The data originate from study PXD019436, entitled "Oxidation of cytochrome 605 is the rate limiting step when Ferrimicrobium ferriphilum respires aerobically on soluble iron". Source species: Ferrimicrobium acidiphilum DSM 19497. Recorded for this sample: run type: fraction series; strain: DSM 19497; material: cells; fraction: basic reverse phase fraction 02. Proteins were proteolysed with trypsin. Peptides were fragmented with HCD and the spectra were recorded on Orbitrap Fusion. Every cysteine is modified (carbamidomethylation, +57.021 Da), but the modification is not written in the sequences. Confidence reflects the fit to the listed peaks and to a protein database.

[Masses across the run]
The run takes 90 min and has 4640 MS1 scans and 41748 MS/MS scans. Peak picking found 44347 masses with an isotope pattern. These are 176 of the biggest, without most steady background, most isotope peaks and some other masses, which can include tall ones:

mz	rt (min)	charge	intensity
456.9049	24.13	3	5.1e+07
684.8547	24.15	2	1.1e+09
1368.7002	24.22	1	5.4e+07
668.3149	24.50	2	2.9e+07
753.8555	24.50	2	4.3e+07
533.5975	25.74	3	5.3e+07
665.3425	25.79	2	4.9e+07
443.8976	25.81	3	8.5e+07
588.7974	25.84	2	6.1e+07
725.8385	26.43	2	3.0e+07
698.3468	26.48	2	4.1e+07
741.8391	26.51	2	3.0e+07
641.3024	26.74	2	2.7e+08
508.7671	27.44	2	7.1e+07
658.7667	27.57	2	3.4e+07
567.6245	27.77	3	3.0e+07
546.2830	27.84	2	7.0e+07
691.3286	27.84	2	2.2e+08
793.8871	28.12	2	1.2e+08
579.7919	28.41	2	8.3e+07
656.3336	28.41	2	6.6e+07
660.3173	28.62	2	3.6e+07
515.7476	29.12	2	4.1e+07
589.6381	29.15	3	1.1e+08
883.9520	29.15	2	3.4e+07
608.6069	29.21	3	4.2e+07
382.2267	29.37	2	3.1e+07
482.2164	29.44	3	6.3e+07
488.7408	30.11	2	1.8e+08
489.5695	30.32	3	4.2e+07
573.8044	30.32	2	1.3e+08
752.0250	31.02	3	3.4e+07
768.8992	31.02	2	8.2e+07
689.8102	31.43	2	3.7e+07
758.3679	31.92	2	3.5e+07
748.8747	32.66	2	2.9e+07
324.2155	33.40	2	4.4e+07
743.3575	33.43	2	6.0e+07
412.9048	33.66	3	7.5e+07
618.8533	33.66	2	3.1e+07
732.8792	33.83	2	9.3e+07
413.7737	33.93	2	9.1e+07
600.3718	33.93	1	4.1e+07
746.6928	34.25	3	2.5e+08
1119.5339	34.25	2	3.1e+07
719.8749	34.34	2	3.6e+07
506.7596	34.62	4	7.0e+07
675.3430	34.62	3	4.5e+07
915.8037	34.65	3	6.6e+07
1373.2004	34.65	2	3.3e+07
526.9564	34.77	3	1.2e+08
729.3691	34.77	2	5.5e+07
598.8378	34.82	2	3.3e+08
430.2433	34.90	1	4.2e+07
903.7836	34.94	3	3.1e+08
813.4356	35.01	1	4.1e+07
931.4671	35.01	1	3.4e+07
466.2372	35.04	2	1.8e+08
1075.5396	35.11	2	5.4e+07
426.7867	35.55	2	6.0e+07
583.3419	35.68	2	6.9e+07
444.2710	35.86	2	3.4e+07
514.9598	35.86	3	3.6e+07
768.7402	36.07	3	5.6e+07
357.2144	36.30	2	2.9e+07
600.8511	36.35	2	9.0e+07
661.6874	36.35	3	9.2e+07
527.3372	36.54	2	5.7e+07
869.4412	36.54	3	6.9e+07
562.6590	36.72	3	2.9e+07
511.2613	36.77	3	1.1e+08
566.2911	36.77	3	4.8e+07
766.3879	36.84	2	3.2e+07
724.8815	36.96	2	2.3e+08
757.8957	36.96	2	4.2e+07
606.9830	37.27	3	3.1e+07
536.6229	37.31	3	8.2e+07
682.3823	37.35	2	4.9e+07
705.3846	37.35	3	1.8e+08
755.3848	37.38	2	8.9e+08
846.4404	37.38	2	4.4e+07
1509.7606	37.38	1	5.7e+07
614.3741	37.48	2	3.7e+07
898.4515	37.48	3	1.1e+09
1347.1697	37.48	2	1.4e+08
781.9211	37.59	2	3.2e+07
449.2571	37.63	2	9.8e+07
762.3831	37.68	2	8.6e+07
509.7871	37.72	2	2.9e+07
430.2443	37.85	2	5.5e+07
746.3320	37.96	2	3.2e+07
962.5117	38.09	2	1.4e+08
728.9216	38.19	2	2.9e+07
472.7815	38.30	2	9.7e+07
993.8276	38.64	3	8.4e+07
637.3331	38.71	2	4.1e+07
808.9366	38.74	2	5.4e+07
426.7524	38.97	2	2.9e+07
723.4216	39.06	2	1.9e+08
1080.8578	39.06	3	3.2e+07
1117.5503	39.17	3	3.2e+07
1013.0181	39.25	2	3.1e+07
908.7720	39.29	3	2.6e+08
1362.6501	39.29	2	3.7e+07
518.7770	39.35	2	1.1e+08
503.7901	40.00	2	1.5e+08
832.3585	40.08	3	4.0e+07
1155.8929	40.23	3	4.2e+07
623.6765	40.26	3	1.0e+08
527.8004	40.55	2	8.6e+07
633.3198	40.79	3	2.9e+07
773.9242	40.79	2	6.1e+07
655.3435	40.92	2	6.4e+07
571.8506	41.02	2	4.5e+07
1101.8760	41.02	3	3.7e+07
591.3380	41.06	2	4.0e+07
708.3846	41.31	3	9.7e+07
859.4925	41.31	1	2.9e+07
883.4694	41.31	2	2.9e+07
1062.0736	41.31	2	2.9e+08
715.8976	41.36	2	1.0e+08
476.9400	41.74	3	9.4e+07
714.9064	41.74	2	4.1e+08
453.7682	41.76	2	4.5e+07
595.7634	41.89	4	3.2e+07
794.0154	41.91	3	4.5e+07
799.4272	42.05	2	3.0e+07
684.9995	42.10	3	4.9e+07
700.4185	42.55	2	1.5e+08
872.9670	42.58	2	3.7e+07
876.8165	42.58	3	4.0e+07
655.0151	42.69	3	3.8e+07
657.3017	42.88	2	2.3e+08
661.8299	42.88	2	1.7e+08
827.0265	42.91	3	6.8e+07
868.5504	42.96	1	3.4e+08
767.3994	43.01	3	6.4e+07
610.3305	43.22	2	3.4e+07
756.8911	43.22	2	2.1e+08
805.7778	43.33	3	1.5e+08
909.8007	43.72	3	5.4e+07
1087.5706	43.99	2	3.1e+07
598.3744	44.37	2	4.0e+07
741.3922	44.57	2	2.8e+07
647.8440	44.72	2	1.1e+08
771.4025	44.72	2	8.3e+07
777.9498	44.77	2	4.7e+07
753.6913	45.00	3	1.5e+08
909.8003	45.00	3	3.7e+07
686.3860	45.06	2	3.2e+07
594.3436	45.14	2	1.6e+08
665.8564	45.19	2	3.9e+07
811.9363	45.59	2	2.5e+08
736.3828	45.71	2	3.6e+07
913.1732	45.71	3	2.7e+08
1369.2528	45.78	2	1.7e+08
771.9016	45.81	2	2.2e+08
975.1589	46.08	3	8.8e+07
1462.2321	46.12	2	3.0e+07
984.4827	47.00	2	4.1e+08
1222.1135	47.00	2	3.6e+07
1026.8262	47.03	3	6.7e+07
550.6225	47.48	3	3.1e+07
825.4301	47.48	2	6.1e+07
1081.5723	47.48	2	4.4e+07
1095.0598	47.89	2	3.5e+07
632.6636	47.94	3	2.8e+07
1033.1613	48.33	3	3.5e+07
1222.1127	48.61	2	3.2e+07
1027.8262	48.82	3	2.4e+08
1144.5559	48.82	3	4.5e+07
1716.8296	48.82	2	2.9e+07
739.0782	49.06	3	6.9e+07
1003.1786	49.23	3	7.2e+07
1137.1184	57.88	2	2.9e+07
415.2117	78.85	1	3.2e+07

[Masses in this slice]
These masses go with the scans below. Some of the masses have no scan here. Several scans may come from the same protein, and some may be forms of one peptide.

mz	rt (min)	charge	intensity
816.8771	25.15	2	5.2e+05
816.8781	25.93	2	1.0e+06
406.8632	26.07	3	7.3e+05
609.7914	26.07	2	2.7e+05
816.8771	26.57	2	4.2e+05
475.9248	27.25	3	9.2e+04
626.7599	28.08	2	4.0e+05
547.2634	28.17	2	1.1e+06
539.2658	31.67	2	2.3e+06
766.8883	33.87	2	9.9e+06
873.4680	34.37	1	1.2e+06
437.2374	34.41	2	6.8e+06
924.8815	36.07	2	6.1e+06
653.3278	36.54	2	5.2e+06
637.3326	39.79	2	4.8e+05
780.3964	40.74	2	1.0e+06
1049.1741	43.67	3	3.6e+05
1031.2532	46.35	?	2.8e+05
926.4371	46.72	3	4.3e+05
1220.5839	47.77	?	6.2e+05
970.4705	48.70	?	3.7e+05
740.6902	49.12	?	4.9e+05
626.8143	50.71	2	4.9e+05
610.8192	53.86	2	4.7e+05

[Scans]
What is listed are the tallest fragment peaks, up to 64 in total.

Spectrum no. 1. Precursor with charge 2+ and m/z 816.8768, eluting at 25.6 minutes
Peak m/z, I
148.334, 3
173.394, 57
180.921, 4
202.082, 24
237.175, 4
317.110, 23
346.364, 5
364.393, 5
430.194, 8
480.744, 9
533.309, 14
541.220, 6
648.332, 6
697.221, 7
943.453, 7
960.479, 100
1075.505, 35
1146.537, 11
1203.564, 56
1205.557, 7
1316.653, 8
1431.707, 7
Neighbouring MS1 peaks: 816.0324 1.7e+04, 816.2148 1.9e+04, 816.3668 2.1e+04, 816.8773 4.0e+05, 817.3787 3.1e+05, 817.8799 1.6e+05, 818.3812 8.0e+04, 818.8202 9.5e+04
Marked peaks: 533.309 (y5), 648.332 (y6), 960.479 (y9), 480.744 (y9(2+)), 1075.505 (y10), 1146.537 (y11), 1203.564 (y12), 1316.653 (y13), 202.082 (b2), 317.110 (b3), 430.194 (b4), 943.453 (y9-NH3)
Candidate sequences:
- NSDLGAN[+0.9840]PTNDGSTIR [99%]
Source protein: Ribosome-recycling factor (frr, A0A0D8FWE9)

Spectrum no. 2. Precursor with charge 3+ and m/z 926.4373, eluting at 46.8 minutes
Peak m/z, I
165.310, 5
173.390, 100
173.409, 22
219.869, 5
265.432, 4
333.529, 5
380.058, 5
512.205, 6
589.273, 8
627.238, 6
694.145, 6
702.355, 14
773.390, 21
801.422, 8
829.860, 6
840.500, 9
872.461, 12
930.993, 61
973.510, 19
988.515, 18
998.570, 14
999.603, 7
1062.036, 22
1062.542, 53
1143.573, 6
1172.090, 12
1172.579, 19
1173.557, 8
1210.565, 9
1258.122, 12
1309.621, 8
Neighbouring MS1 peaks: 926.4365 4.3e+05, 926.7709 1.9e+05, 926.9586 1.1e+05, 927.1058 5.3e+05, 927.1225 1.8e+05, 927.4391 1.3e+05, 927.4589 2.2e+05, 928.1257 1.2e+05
Marked peaks: 589.273 (y5), 702.355 (y6), 773.390 (y7), 872.461 (y8), 973.510 (y9), 930.993 (y16(2+)), 988.515 (y17(2+)), 1062.036 (y18(2+)), 1143.573 (y19(2+)), 1172.090 (y20(2+)), 1258.122 (y22(2+)), 1062.542 (y18(2+) 13C)
Candidate sequences:
- FDGDGYFDPYRPNLFTVALADNNR [90%]
Source protein: Prolyl tripeptidyl peptidase (ptpA3, A0A0D8FQ80)

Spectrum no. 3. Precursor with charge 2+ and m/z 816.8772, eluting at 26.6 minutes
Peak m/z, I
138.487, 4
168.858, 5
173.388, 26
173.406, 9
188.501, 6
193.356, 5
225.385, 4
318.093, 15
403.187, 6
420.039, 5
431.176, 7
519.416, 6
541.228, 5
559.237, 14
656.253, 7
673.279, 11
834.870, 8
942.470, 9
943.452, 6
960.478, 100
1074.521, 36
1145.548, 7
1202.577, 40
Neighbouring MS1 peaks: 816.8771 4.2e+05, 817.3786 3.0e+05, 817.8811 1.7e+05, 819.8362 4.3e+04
Marked peaks: 960.478 (y9), 1074.521 (y10), 1145.548 (y11), 1202.577 (y12), 318.093 (b3), 431.176 (b4), 559.237 (b6), 673.279 (b7), 942.470 (y9-H2O), 943.452 (y9-NH3), 541.228 (b6-H2O), 656.253 (b7-NH3)
Candidate sequences:
- N[+0.9840]SDLGANPTNDGSTIR [85%]
Source protein: Ribosome-recycling factor (frr, A0A0D8FWE9)

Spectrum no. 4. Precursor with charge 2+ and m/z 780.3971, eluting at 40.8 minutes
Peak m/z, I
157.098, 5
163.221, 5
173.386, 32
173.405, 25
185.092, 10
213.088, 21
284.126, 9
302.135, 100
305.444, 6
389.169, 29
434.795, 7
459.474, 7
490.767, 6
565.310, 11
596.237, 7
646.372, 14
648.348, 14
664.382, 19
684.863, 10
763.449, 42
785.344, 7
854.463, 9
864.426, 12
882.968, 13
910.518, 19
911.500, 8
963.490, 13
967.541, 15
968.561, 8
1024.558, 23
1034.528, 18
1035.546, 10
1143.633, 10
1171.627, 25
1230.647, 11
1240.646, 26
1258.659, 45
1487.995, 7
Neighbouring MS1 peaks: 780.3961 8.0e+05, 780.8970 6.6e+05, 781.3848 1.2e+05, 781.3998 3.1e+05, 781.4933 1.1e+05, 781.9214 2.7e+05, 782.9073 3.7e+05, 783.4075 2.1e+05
Marked peaks: 302.135 (y3), 389.169 (y4), 565.310 (b6), 664.382 (b7), 763.449 (b8), 910.518 (b9), 967.541 (b10), 1024.558 (b11), 1171.627 (b12), 1258.659 (b13), 284.126 (y3-H2O), 646.372 (b7-H2O), 1240.646 (b13-H2O), 1143.633 (a12), 157.098 (int SP-CO), 185.092 (int SP), 213.088 (int PD)
Candidate sequences:
- IGAVHSVVFGGFSPDA [99%]
Source protein: Acetate--CoA ligase (acsA2, A0A0D8FRT3)

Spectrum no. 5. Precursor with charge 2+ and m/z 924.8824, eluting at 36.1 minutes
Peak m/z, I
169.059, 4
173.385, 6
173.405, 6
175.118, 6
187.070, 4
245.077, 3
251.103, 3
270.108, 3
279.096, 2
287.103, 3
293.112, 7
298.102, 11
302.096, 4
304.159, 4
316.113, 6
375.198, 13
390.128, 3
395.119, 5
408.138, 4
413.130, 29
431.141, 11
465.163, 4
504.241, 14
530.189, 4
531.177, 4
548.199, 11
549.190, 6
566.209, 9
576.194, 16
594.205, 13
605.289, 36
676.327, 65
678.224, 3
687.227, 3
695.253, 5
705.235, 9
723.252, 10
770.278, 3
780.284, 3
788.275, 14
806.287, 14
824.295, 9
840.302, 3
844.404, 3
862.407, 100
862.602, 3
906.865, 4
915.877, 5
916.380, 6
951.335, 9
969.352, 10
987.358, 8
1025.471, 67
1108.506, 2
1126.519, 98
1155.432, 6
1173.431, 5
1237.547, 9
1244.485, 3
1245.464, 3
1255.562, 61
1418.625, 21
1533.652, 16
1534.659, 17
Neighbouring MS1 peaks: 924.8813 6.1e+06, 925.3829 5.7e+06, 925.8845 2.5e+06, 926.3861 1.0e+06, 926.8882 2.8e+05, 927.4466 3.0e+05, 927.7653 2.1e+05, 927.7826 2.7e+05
Marked peaks: 175.118 (y1), 304.159 (y2), 375.198 (y3), 504.241 (y4), 605.289 (y5), 676.327 (y6), 862.407 (y7), 1025.471 (y8), 1126.519 (y9), 1255.562 (y10), 1418.625 (y11), 1533.652 (y12), 187.070 (b2), 316.113 (b3), 431.141 (b4), 594.205 (b5), 723.252 (b6), 824.295 (b7), 987.358 (b8), 1173.431 (b9), 1244.485 (b10), 844.404 (y7-H2O), 1108.506 (y9-H2O), 1237.547 (y10-H2O), 169.059 (b2-H2O), 298.102 (b3-H2O), 413.130 (b4-H2O), 576.194 (b5-H2O), 705.235 (b6-H2O), 806.287 (b7-H2O), 969.352 (b8-H2O), 1155.432 (b9-H2O), 566.209 (a5), 695.253 (a6), 915.877 (p-H2O(2+)), 245.077 (int ED), 251.103 (int DY-CO), 279.096 (int DY), 293.112 (int YE), 302.096 (int GED), 390.128 (int EDY-H2O), 408.138 (int EDY), 465.163 (int GEDY), 916.380 (p-H2O(2+) 13C), 1534.659 (y12 13C)
Candidate sequences:
- EGEDYETYWATQ[+0.9840]AER [99%]
Source protein: Acetate--CoA ligase (acsA2, A0A0D8FRT3)

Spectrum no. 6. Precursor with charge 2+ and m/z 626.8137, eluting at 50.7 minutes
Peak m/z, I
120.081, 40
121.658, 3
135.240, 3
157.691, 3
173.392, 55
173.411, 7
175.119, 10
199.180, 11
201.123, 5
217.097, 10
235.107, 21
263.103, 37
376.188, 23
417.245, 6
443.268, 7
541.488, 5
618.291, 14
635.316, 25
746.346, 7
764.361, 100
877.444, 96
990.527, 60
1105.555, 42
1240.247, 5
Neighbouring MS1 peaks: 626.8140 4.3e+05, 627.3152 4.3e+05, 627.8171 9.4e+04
Marked peaks: 175.119 (y1), 417.245 (y3), 635.316 (y4), 764.361 (y5), 877.444 (y6), 990.527 (y7), 1105.555 (y8), 263.103 (b2), 376.188 (b3), 746.346 (y5-H2O), 235.107 (a2), 120.081 (immonium F)
Candidate sequences:
- FDLLEW[+31.9898]LER [90%]
Source protein: Vegetative protein 296 (sufC1, A0A0D8FYZ6)

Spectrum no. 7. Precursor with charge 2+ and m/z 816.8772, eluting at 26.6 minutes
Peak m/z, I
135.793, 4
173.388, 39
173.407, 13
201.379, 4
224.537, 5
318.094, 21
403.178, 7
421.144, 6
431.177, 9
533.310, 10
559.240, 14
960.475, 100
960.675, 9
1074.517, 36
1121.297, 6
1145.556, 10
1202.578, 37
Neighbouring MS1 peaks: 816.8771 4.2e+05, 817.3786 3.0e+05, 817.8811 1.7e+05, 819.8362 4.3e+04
The same precursor as scan 3 and at about the same time. Recurring here: scan 3's b3, b4, b6, y9, y10, y11 and y12.
Marked peaks: 533.310 (y5), 960.475 (y9), 1074.517 (y10), 1145.556 (y11), 1202.578 (y12), 318.094 (b3), 431.177 (b4), 559.240 (b6)
Candidate sequences:
- N[+0.9840]SDLGANPTNDGSTIR [85%]
Source protein: Ribosome-recycling factor (frr, A0A0D8FWE9)

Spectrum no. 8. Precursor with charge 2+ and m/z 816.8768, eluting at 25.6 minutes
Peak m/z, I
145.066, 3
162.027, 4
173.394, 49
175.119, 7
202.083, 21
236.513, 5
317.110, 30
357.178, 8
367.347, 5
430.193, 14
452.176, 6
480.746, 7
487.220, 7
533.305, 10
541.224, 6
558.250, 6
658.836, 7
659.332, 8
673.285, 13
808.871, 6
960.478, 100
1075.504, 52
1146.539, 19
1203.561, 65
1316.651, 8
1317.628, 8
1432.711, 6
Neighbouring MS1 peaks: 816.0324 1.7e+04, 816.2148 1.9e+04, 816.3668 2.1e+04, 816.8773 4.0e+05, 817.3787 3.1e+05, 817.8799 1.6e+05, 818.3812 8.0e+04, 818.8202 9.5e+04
The same precursor as scan 1 and at about the same time. Shared peaks include scan 1's b4, y5, y9, y9(2+), y10, y11, y12 and y13.
Marked peaks: 175.119 (y1), 533.305 (y5), 960.478 (y9), 480.746 (y9(2+)), 1075.504 (y10), 1146.539 (y11), 1203.561 (y12), 1316.651 (y13), 658.836 (y13(2+)), 202.083 (b2), 317.110 (b3), 430.193 (b4), 487.220 (b5), 558.250 (b6), 673.285 (b7), 541.224 (b6-NH3), 357.178 (int DLGA)
Candidate sequences:
- NSDLGAN[+0.9840]PTNDGSTIR [99%]
Source protein: Ribosome-recycling factor (frr, A0A0D8FWE9)

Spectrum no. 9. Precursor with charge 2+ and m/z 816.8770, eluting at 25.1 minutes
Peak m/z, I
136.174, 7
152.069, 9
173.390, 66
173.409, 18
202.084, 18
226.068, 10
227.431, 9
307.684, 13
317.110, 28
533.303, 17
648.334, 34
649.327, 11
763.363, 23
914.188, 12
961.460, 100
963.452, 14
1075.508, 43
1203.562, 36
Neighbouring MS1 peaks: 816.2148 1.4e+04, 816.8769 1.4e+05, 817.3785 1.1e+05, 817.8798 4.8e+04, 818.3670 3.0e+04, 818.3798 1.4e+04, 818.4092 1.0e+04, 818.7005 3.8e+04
The same precursor as scan 1 and at about the same time. A modification may sit on another residue here, which would move the fragments between the two sites. Shared peaks include scan 1's b2, b3, y5, y6, y10 and y12.
Marked peaks: 533.303 (y5), 648.334 (y6), 763.363 (y7), 961.460 (y9), 1075.508 (y10), 1203.562 (y12), 202.084 (b2), 317.110 (b3)
Candidate sequences:
- NSDLGANPTN[+0.9840]DGSTIR [98%]
Source protein: Ribosome-recycling factor (frr, A0A0D8FWE9)

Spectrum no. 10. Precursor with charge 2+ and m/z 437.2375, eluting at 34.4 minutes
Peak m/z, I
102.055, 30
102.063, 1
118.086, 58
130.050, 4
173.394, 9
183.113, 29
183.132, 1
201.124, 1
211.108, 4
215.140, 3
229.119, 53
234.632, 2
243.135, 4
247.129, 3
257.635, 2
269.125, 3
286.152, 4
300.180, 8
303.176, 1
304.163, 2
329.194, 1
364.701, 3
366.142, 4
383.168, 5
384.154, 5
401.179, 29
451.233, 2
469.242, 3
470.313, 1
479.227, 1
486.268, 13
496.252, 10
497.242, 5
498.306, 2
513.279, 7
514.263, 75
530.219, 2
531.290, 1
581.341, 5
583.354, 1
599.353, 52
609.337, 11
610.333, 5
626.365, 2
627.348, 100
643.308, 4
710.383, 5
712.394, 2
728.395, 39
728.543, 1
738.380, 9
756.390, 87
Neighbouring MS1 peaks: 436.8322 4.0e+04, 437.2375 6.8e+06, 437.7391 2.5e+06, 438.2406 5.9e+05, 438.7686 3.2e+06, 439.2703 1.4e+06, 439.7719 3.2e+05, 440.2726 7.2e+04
Marked peaks: 118.086 (y1), 247.129 (y2), 286.152 (b2), 401.179 (b3), 514.263 (b4), 257.635 (b4(2+)), 627.348 (b5), 756.390 (b6), 229.119 (y2-H2O), 269.125 (b2-NH3), 383.168 (b3-H2O), 384.154 (b3-NH3), 496.252 (b4-H2O), 497.242 (b4-NH3), 609.337 (b5-H2O), 738.380 (b6-H2O), 102.055 (a1), 486.268 (a4), 599.353 (a5), 728.395 (a6), 215.140 (int LE-CO), 243.135 (int LE), 498.306 (int RDLL)
Candidate sequences:
- ERDLLEV [99%]
Source protein: Ribosome-recycling factor (frr, A0A0D8FWE9)

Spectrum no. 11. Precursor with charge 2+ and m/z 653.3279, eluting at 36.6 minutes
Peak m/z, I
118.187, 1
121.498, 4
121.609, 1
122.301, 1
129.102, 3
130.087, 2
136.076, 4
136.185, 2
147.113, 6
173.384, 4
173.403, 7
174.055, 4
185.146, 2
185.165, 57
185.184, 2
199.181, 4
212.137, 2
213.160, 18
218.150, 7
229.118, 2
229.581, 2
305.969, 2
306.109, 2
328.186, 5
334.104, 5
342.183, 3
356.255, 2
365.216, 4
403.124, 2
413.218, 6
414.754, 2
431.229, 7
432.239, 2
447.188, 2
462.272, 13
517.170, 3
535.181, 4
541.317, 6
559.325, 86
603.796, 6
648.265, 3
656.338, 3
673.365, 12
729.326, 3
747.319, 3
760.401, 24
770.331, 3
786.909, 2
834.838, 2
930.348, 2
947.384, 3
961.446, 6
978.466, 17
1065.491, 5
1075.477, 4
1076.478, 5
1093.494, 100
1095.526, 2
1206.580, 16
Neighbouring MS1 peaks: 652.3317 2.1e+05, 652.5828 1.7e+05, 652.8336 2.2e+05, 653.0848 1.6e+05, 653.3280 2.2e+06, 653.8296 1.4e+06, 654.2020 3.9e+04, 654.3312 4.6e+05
Marked peaks: 147.113 (y1), 218.150 (y2), 365.216 (y3), 462.272 (y4), 559.325 (y5), 673.365 (y6), 760.401 (y7), 978.466 (y8), 1093.494 (y9), 1206.580 (y10), 603.796 (y10(2+)), 213.160 (b2), 328.186 (b3), 129.102 (y1-H2O), 130.087 (y1-NH3), 656.338 (y6-NH3), 961.446 (y8-NH3), 1075.477 (y9-H2O), 1076.478 (y9-NH3), 729.326 (b6-H2O), 185.165 (a2), 229.118 (int LD), 306.109 (int W[+31.9898]S), 334.104 (int DW[+31.9898]), 342.183 (int PPF), 413.218 (int PPFA), 447.188 (int LDW[+31.9898]), 535.181 (int DW[+31.9898]SN)
Candidate sequences:
- VLDW[+31.9898]SNPPFAK [90%]
Source protein: Acetate--CoA ligase (acsA2, A0A0D8FRT3)

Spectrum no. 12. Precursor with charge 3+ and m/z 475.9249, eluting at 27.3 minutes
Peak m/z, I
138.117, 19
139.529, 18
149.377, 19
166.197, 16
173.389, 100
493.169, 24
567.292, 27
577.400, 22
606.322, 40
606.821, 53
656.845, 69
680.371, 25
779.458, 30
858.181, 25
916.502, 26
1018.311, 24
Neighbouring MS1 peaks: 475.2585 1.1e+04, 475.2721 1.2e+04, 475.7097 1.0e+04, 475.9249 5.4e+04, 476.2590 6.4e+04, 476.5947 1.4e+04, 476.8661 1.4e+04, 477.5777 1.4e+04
Marked peaks: 567.292 (y5), 680.371 (y6), 916.502 (y8), 606.322 (y11(2+)), 656.845 (y12(2+)), 606.821 (y11(2+) 13C)
Candidate sequences:
- ITTGHHVISSFAR [90%]
Source protein: Prolyl tripeptidyl peptidase (ptpA3, A0A0D8FQ80)

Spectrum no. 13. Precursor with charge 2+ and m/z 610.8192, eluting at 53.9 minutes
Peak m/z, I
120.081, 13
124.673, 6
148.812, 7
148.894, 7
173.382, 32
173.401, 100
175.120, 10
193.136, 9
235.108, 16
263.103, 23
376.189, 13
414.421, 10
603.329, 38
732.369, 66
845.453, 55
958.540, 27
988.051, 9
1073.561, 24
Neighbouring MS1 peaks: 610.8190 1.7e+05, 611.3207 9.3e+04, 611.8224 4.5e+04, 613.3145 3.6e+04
Against scan 6, the neutral mass is about 31.99 Da lighter. Recurring here: that scan's b2, b3 and y1. Shifted by that mass: scan 6's y4 to 603.329, y5 to 732.369, y6 to 845.453, y7 to 958.540, y8 to 1073.561.
Marked peaks: 175.120 (y1), 603.329 (y4), 732.369 (y5), 845.453 (y6), 958.540 (y7), 1073.561 (y8), 263.103 (b2), 376.189 (b3), 235.108 (a2), 120.081 (immonium F)
Candidate sequences:
- FDLLEWLER [99%]
Source protein: Vegetative protein 296 (sufC1, A0A0D8FYZ6)

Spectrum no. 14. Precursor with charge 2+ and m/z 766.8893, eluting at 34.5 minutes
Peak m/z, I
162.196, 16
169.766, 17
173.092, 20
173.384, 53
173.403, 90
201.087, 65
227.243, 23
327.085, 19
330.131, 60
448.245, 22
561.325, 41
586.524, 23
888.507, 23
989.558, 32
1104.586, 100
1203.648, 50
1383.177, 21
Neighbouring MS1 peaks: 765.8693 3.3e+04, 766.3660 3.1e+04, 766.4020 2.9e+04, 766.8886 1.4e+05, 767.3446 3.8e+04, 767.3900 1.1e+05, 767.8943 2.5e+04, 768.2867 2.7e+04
Marked peaks: 448.245 (y4), 561.325 (y5), 888.507 (y8), 989.558 (y9), 1104.586 (y10), 1203.648 (y11), 201.087 (b2), 330.131 (b3), 173.092 (a2)
Candidate sequences:
- AEEVDTDLVIAETK [99%]
Source protein: Ribosome-recycling factor (frr, A0A0D8FWE9)

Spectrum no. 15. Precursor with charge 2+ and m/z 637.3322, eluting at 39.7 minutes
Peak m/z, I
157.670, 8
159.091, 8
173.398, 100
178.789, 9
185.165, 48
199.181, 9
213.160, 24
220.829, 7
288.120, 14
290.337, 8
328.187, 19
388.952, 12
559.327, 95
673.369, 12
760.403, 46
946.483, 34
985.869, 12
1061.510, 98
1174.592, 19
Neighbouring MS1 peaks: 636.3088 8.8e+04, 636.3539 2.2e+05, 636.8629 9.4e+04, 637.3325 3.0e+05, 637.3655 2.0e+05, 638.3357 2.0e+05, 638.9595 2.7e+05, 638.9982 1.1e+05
Compared with scan 11, this peptide measures about 31.99 Da lighter. Shared peaks include that scan's b2, b3, y5, y6 and y7. Moved by the same mass: scan 11's y8 to 946.483, y9 to 1061.510, y10 to 1174.592.
Marked peaks: 559.327 (y5), 673.369 (y6), 760.403 (y7), 946.483 (y8), 1061.510 (y9), 1174.592 (y10), 213.160 (b2), 328.187 (b3), 185.165 (a2), 159.091 (immonium W)
Candidate sequences:
- VLDWSNPPFAK [99%]
Source protein: Acetate--CoA ligase (acsA2, A0A0D8FRT3)

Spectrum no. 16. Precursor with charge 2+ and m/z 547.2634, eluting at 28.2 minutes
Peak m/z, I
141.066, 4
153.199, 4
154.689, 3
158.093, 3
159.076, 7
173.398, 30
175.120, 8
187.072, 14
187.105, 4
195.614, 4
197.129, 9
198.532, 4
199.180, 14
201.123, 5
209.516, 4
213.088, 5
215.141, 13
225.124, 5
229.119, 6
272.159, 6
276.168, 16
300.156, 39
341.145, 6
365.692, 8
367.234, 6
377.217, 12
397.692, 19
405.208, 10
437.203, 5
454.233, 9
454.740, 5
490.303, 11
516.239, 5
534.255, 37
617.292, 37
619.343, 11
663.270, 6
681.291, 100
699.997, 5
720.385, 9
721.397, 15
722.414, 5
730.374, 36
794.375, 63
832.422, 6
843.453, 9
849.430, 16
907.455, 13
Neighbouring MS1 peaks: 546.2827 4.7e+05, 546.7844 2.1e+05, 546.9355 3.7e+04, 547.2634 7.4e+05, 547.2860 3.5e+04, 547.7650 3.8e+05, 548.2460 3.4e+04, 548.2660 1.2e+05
Marked peaks: 175.120 (y1), 276.168 (y2), 405.208 (y3), 534.255 (y4), 681.291 (y5), 341.145 (y5(2+)), 794.375 (y6), 397.692 (y6(2+)), 907.455 (y7), 454.233 (y7(2+)), 187.072 (b2), 300.156 (b3), 158.093 (y1-NH3), 516.239 (y4-H2O), 617.292 (y5-CH4SO), 730.374 (y6-CH4SO), 365.692 (y6-CH4SO(2+)), 159.076 (a2), 272.159 (a3), 201.123 (int DL-CO), 229.119 (int DL)
Candidate sequences:
- ADLLM[+15.9949]EETR [99%]
Source protein: Dihydroorotase (pyrC, A0A0D8FVS4)
Probable co-eluting peptide: ELETELTTR [z=2] - 377.217 (y3), 490.303 (y4), 619.343 (y5), 849.430 (y7)

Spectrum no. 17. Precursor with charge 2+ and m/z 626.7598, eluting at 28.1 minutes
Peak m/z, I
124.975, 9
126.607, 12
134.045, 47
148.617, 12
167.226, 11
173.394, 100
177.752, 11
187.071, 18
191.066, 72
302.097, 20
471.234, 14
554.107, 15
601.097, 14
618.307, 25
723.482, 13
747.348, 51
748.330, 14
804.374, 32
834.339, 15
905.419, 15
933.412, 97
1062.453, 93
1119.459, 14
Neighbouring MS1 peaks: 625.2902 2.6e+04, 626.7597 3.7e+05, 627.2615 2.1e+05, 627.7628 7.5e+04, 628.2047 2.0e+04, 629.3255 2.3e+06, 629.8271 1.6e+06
Marked peaks: 134.045 (y1), 191.066 (y2), 471.234 (b4), 618.307 (b5), 747.348 (b6), 804.374 (b7), 933.412 (b8), 1062.453 (b9), 302.097 (y3-H2O), 905.419 (a8), 187.071 (int EG)
Candidate sequences:
- VAYHFEGEEGD [99%]
Source protein: Acetate--CoA ligase (acsA2, A0A0D8FRT3)

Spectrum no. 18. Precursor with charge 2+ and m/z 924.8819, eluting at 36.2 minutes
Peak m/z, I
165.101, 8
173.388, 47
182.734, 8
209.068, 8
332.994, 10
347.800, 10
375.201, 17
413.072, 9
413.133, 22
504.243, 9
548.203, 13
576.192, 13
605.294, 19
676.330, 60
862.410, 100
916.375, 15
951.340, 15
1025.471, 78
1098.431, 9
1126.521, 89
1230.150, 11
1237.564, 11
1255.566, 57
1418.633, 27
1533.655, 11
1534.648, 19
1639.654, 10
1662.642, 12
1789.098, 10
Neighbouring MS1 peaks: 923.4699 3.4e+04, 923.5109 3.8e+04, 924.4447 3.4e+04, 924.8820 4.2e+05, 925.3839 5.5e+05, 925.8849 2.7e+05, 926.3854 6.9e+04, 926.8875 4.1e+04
The same precursor as scan 5 and at about the same time. Recurring here: scan 5's y5, y6, y7, y8, y9, y10, y11 and y12.
Marked peaks: 375.201 (y3), 504.243 (y4), 605.294 (y5), 676.330 (y6), 862.410 (y7), 1025.471 (y8), 1126.521 (y9), 1255.566 (y10), 1418.633 (y11), 1533.655 (y12), 1237.564 (y10-H2O), 413.133 (b4-H2O), 576.192 (b5-H2O), 916.375 (p-NH3(2+)), 1534.648 (y12 13C)
Candidate sequences:
- EGEDYETYWATQ[+0.9840]AER [99%]
Source protein: Acetate--CoA ligase (acsA2, A0A0D8FRT3)

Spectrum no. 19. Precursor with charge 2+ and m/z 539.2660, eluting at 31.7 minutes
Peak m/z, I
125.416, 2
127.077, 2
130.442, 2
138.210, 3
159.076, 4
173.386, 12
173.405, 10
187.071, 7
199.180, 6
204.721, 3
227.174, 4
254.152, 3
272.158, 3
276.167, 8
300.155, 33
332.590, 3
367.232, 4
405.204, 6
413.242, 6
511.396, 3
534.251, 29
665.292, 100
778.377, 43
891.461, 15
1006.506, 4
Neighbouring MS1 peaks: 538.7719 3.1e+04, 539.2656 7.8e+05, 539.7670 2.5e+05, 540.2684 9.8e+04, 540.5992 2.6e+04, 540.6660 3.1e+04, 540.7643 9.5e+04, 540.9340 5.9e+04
Against scan 16, the neutral mass is about 15.99 Da lighter. The peaks in common include scan 16's b2, b3, y2 and y4. Shifted by that mass: scan 16's y5 to 665.292, y6 to 778.377, y7 to 891.461.
Marked peaks: 276.167 (y2), 534.251 (y4), 665.292 (y5), 778.377 (y6), 891.461 (y7), 187.071 (b2), 300.155 (b3), 413.242 (b4), 159.076 (a2), 272.158 (a3), 199.180 (int LL-CO), 227.174 (int LL)
Candidate sequences:
- ADLLMEETR [99%]
Source protein: Dihydroorotase (pyrC, A0A0D8FVS4)

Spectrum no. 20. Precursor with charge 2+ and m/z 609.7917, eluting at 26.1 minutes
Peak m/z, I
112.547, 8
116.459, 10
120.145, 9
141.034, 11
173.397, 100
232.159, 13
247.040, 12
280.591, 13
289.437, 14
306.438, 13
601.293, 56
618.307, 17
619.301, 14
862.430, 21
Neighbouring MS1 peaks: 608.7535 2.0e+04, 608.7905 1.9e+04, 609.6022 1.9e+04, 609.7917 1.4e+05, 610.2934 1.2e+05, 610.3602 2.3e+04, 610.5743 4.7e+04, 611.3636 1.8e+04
Marked peaks: 618.307 (y4), 601.293 (b5)
Candidate sequences:
- EDLDKWQER [60%]
Source protein: Metallothiol transferase FosB (fosB, A0A0D8FT13), if the peptide is right

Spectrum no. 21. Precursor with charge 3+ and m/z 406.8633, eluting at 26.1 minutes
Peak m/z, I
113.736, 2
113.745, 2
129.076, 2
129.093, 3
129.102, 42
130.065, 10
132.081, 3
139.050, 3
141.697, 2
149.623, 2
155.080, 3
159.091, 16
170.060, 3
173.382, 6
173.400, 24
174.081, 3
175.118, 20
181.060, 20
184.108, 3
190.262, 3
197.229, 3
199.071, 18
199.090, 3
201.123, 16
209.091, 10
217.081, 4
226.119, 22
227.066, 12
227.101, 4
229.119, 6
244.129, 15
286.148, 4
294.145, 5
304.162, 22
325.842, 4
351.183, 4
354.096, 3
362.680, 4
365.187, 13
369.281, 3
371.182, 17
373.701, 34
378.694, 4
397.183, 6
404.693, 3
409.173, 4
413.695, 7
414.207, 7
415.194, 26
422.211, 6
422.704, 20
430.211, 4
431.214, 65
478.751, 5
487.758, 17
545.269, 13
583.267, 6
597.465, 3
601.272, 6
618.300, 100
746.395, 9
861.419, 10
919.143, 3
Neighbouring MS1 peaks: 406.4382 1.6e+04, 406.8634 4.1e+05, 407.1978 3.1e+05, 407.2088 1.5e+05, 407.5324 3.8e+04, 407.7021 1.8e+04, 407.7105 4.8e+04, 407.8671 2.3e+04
Marked peaks: 175.118 (y1), 304.162 (y2), 618.300 (y4), 746.395 (y5), 373.701 (y5(2+)), 861.419 (y6), 431.214 (y6(2+)), 487.758 (y7(2+)), 545.269 (y8(2+)), 286.148 (y2-H2O), 414.207 (y3-H2O), 415.194 (y3-NH3), 365.187 (y5-NH3(2+)), 422.211 (y6-H2O(2+)), 422.704 (y6-NH3(2+)), 478.751 (y7-H2O(2+)), 227.066 (b2-H2O), 583.267 (b5-H2O), 217.081 (a2), 201.123 (int DL-CO), 229.119 (int DL), 244.129 (int DK), 430.211 (int DKW), 159.091 (immonium W)
Candidate sequences:
- EDLDKWQER [99%]
Source protein: Metallothiol transferase FosB (fosB, A0A0D8FT13)

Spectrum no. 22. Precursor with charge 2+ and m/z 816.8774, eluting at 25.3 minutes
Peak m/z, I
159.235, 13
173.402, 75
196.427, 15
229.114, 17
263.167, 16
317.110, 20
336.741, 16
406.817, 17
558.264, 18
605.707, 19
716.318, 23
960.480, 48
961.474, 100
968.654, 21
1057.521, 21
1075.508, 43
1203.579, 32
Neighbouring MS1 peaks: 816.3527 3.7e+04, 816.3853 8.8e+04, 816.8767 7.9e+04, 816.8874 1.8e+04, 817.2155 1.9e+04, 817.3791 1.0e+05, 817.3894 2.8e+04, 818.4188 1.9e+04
The same precursor as scan 9 and at about the same time. A modification may sit on another residue here, which would move the fragments between the two sites. Recurring here: that scan's b3, y10 and y12.
Marked peaks: 960.480 (y9), 1075.508 (y10), 1203.579 (y12), 317.110 (b3)
Candidate sequences:
- NSDLGAN[+0.9840]PTNDGSTIR [65%]
- NSDLGANPTN[+0.9840]DGSTIR [15%]
The peaks do not settle the modification site.
Source protein: Ribosome-recycling factor (frr, A0A0D8FWE9)

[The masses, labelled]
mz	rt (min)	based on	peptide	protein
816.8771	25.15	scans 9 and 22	NSDLGANPTN[+0.9840]DGSTIR	frr
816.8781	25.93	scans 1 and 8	NSDLGAN[+0.9840]PTNDGSTIR	frr
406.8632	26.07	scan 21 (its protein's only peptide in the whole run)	EDLDKWQER	fosB (rests on one peptide)
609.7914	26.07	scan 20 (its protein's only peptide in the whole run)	EDLDKWQER (uncertain)	fosB, if the peptide is right (rests on one peptide)
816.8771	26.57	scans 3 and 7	N[+0.9840]SDLGANPTNDGSTIR	frr
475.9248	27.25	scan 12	ITTGHHVISSFAR	ptpA3
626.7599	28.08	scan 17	VAYHFEGEEGD	acsA2
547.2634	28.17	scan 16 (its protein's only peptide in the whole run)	ADLLM[+15.9949]EETR	pyrC (rests on one peptide)
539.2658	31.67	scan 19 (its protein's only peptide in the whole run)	ADLLMEETR	pyrC (rests on one peptide)
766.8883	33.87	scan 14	AEEVDTDLVIAETK	frr
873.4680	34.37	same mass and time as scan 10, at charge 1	ERDLLEV	frr
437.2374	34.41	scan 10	ERDLLEV	frr
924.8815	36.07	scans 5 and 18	EGEDYETYWATQ[+0.9840]AER	acsA2
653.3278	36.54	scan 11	VLDW[+31.9898]SNPPFAK	acsA2
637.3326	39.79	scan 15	VLDWSNPPFAK	acsA2
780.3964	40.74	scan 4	IGAVHSVVFGGFSPDA	acsA2
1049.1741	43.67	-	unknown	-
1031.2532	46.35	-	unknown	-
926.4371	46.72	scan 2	FDGDGYFDPYRPNLFTVALADNNR	ptpA3
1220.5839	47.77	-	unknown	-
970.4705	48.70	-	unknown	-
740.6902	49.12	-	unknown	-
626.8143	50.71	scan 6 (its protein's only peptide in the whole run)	FDLLEW[+31.9898]LER	sufC1 (rests on one peptide)
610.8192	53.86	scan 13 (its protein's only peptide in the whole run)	FDLLEWLER	sufC1 (rests on one peptide)

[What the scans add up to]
- Scans 1, 3, 7, 8, 9, 10, 14 and 22: 3 peptides of Ribosome-recycling factor (frr, A0A0D8FWE9). These scans cover residues 2-15, 89-104 and 184-190 of its 190 residues.
- Scans 2 and 12: 2 peptides of Prolyl tripeptidyl peptidase (ptpA3, A0A0D8FQ80). These scans cover residues 159-182 and 340-352 of its 660 residues.
- Scans 4, 5, 11, 15, 17 and 18: 4 peptides of Acetate--CoA ligase (acsA2, A0A0D8FRT3). These scans cover residues 38-52, 62-72, 97-107 and 158-173 of its 659 residues.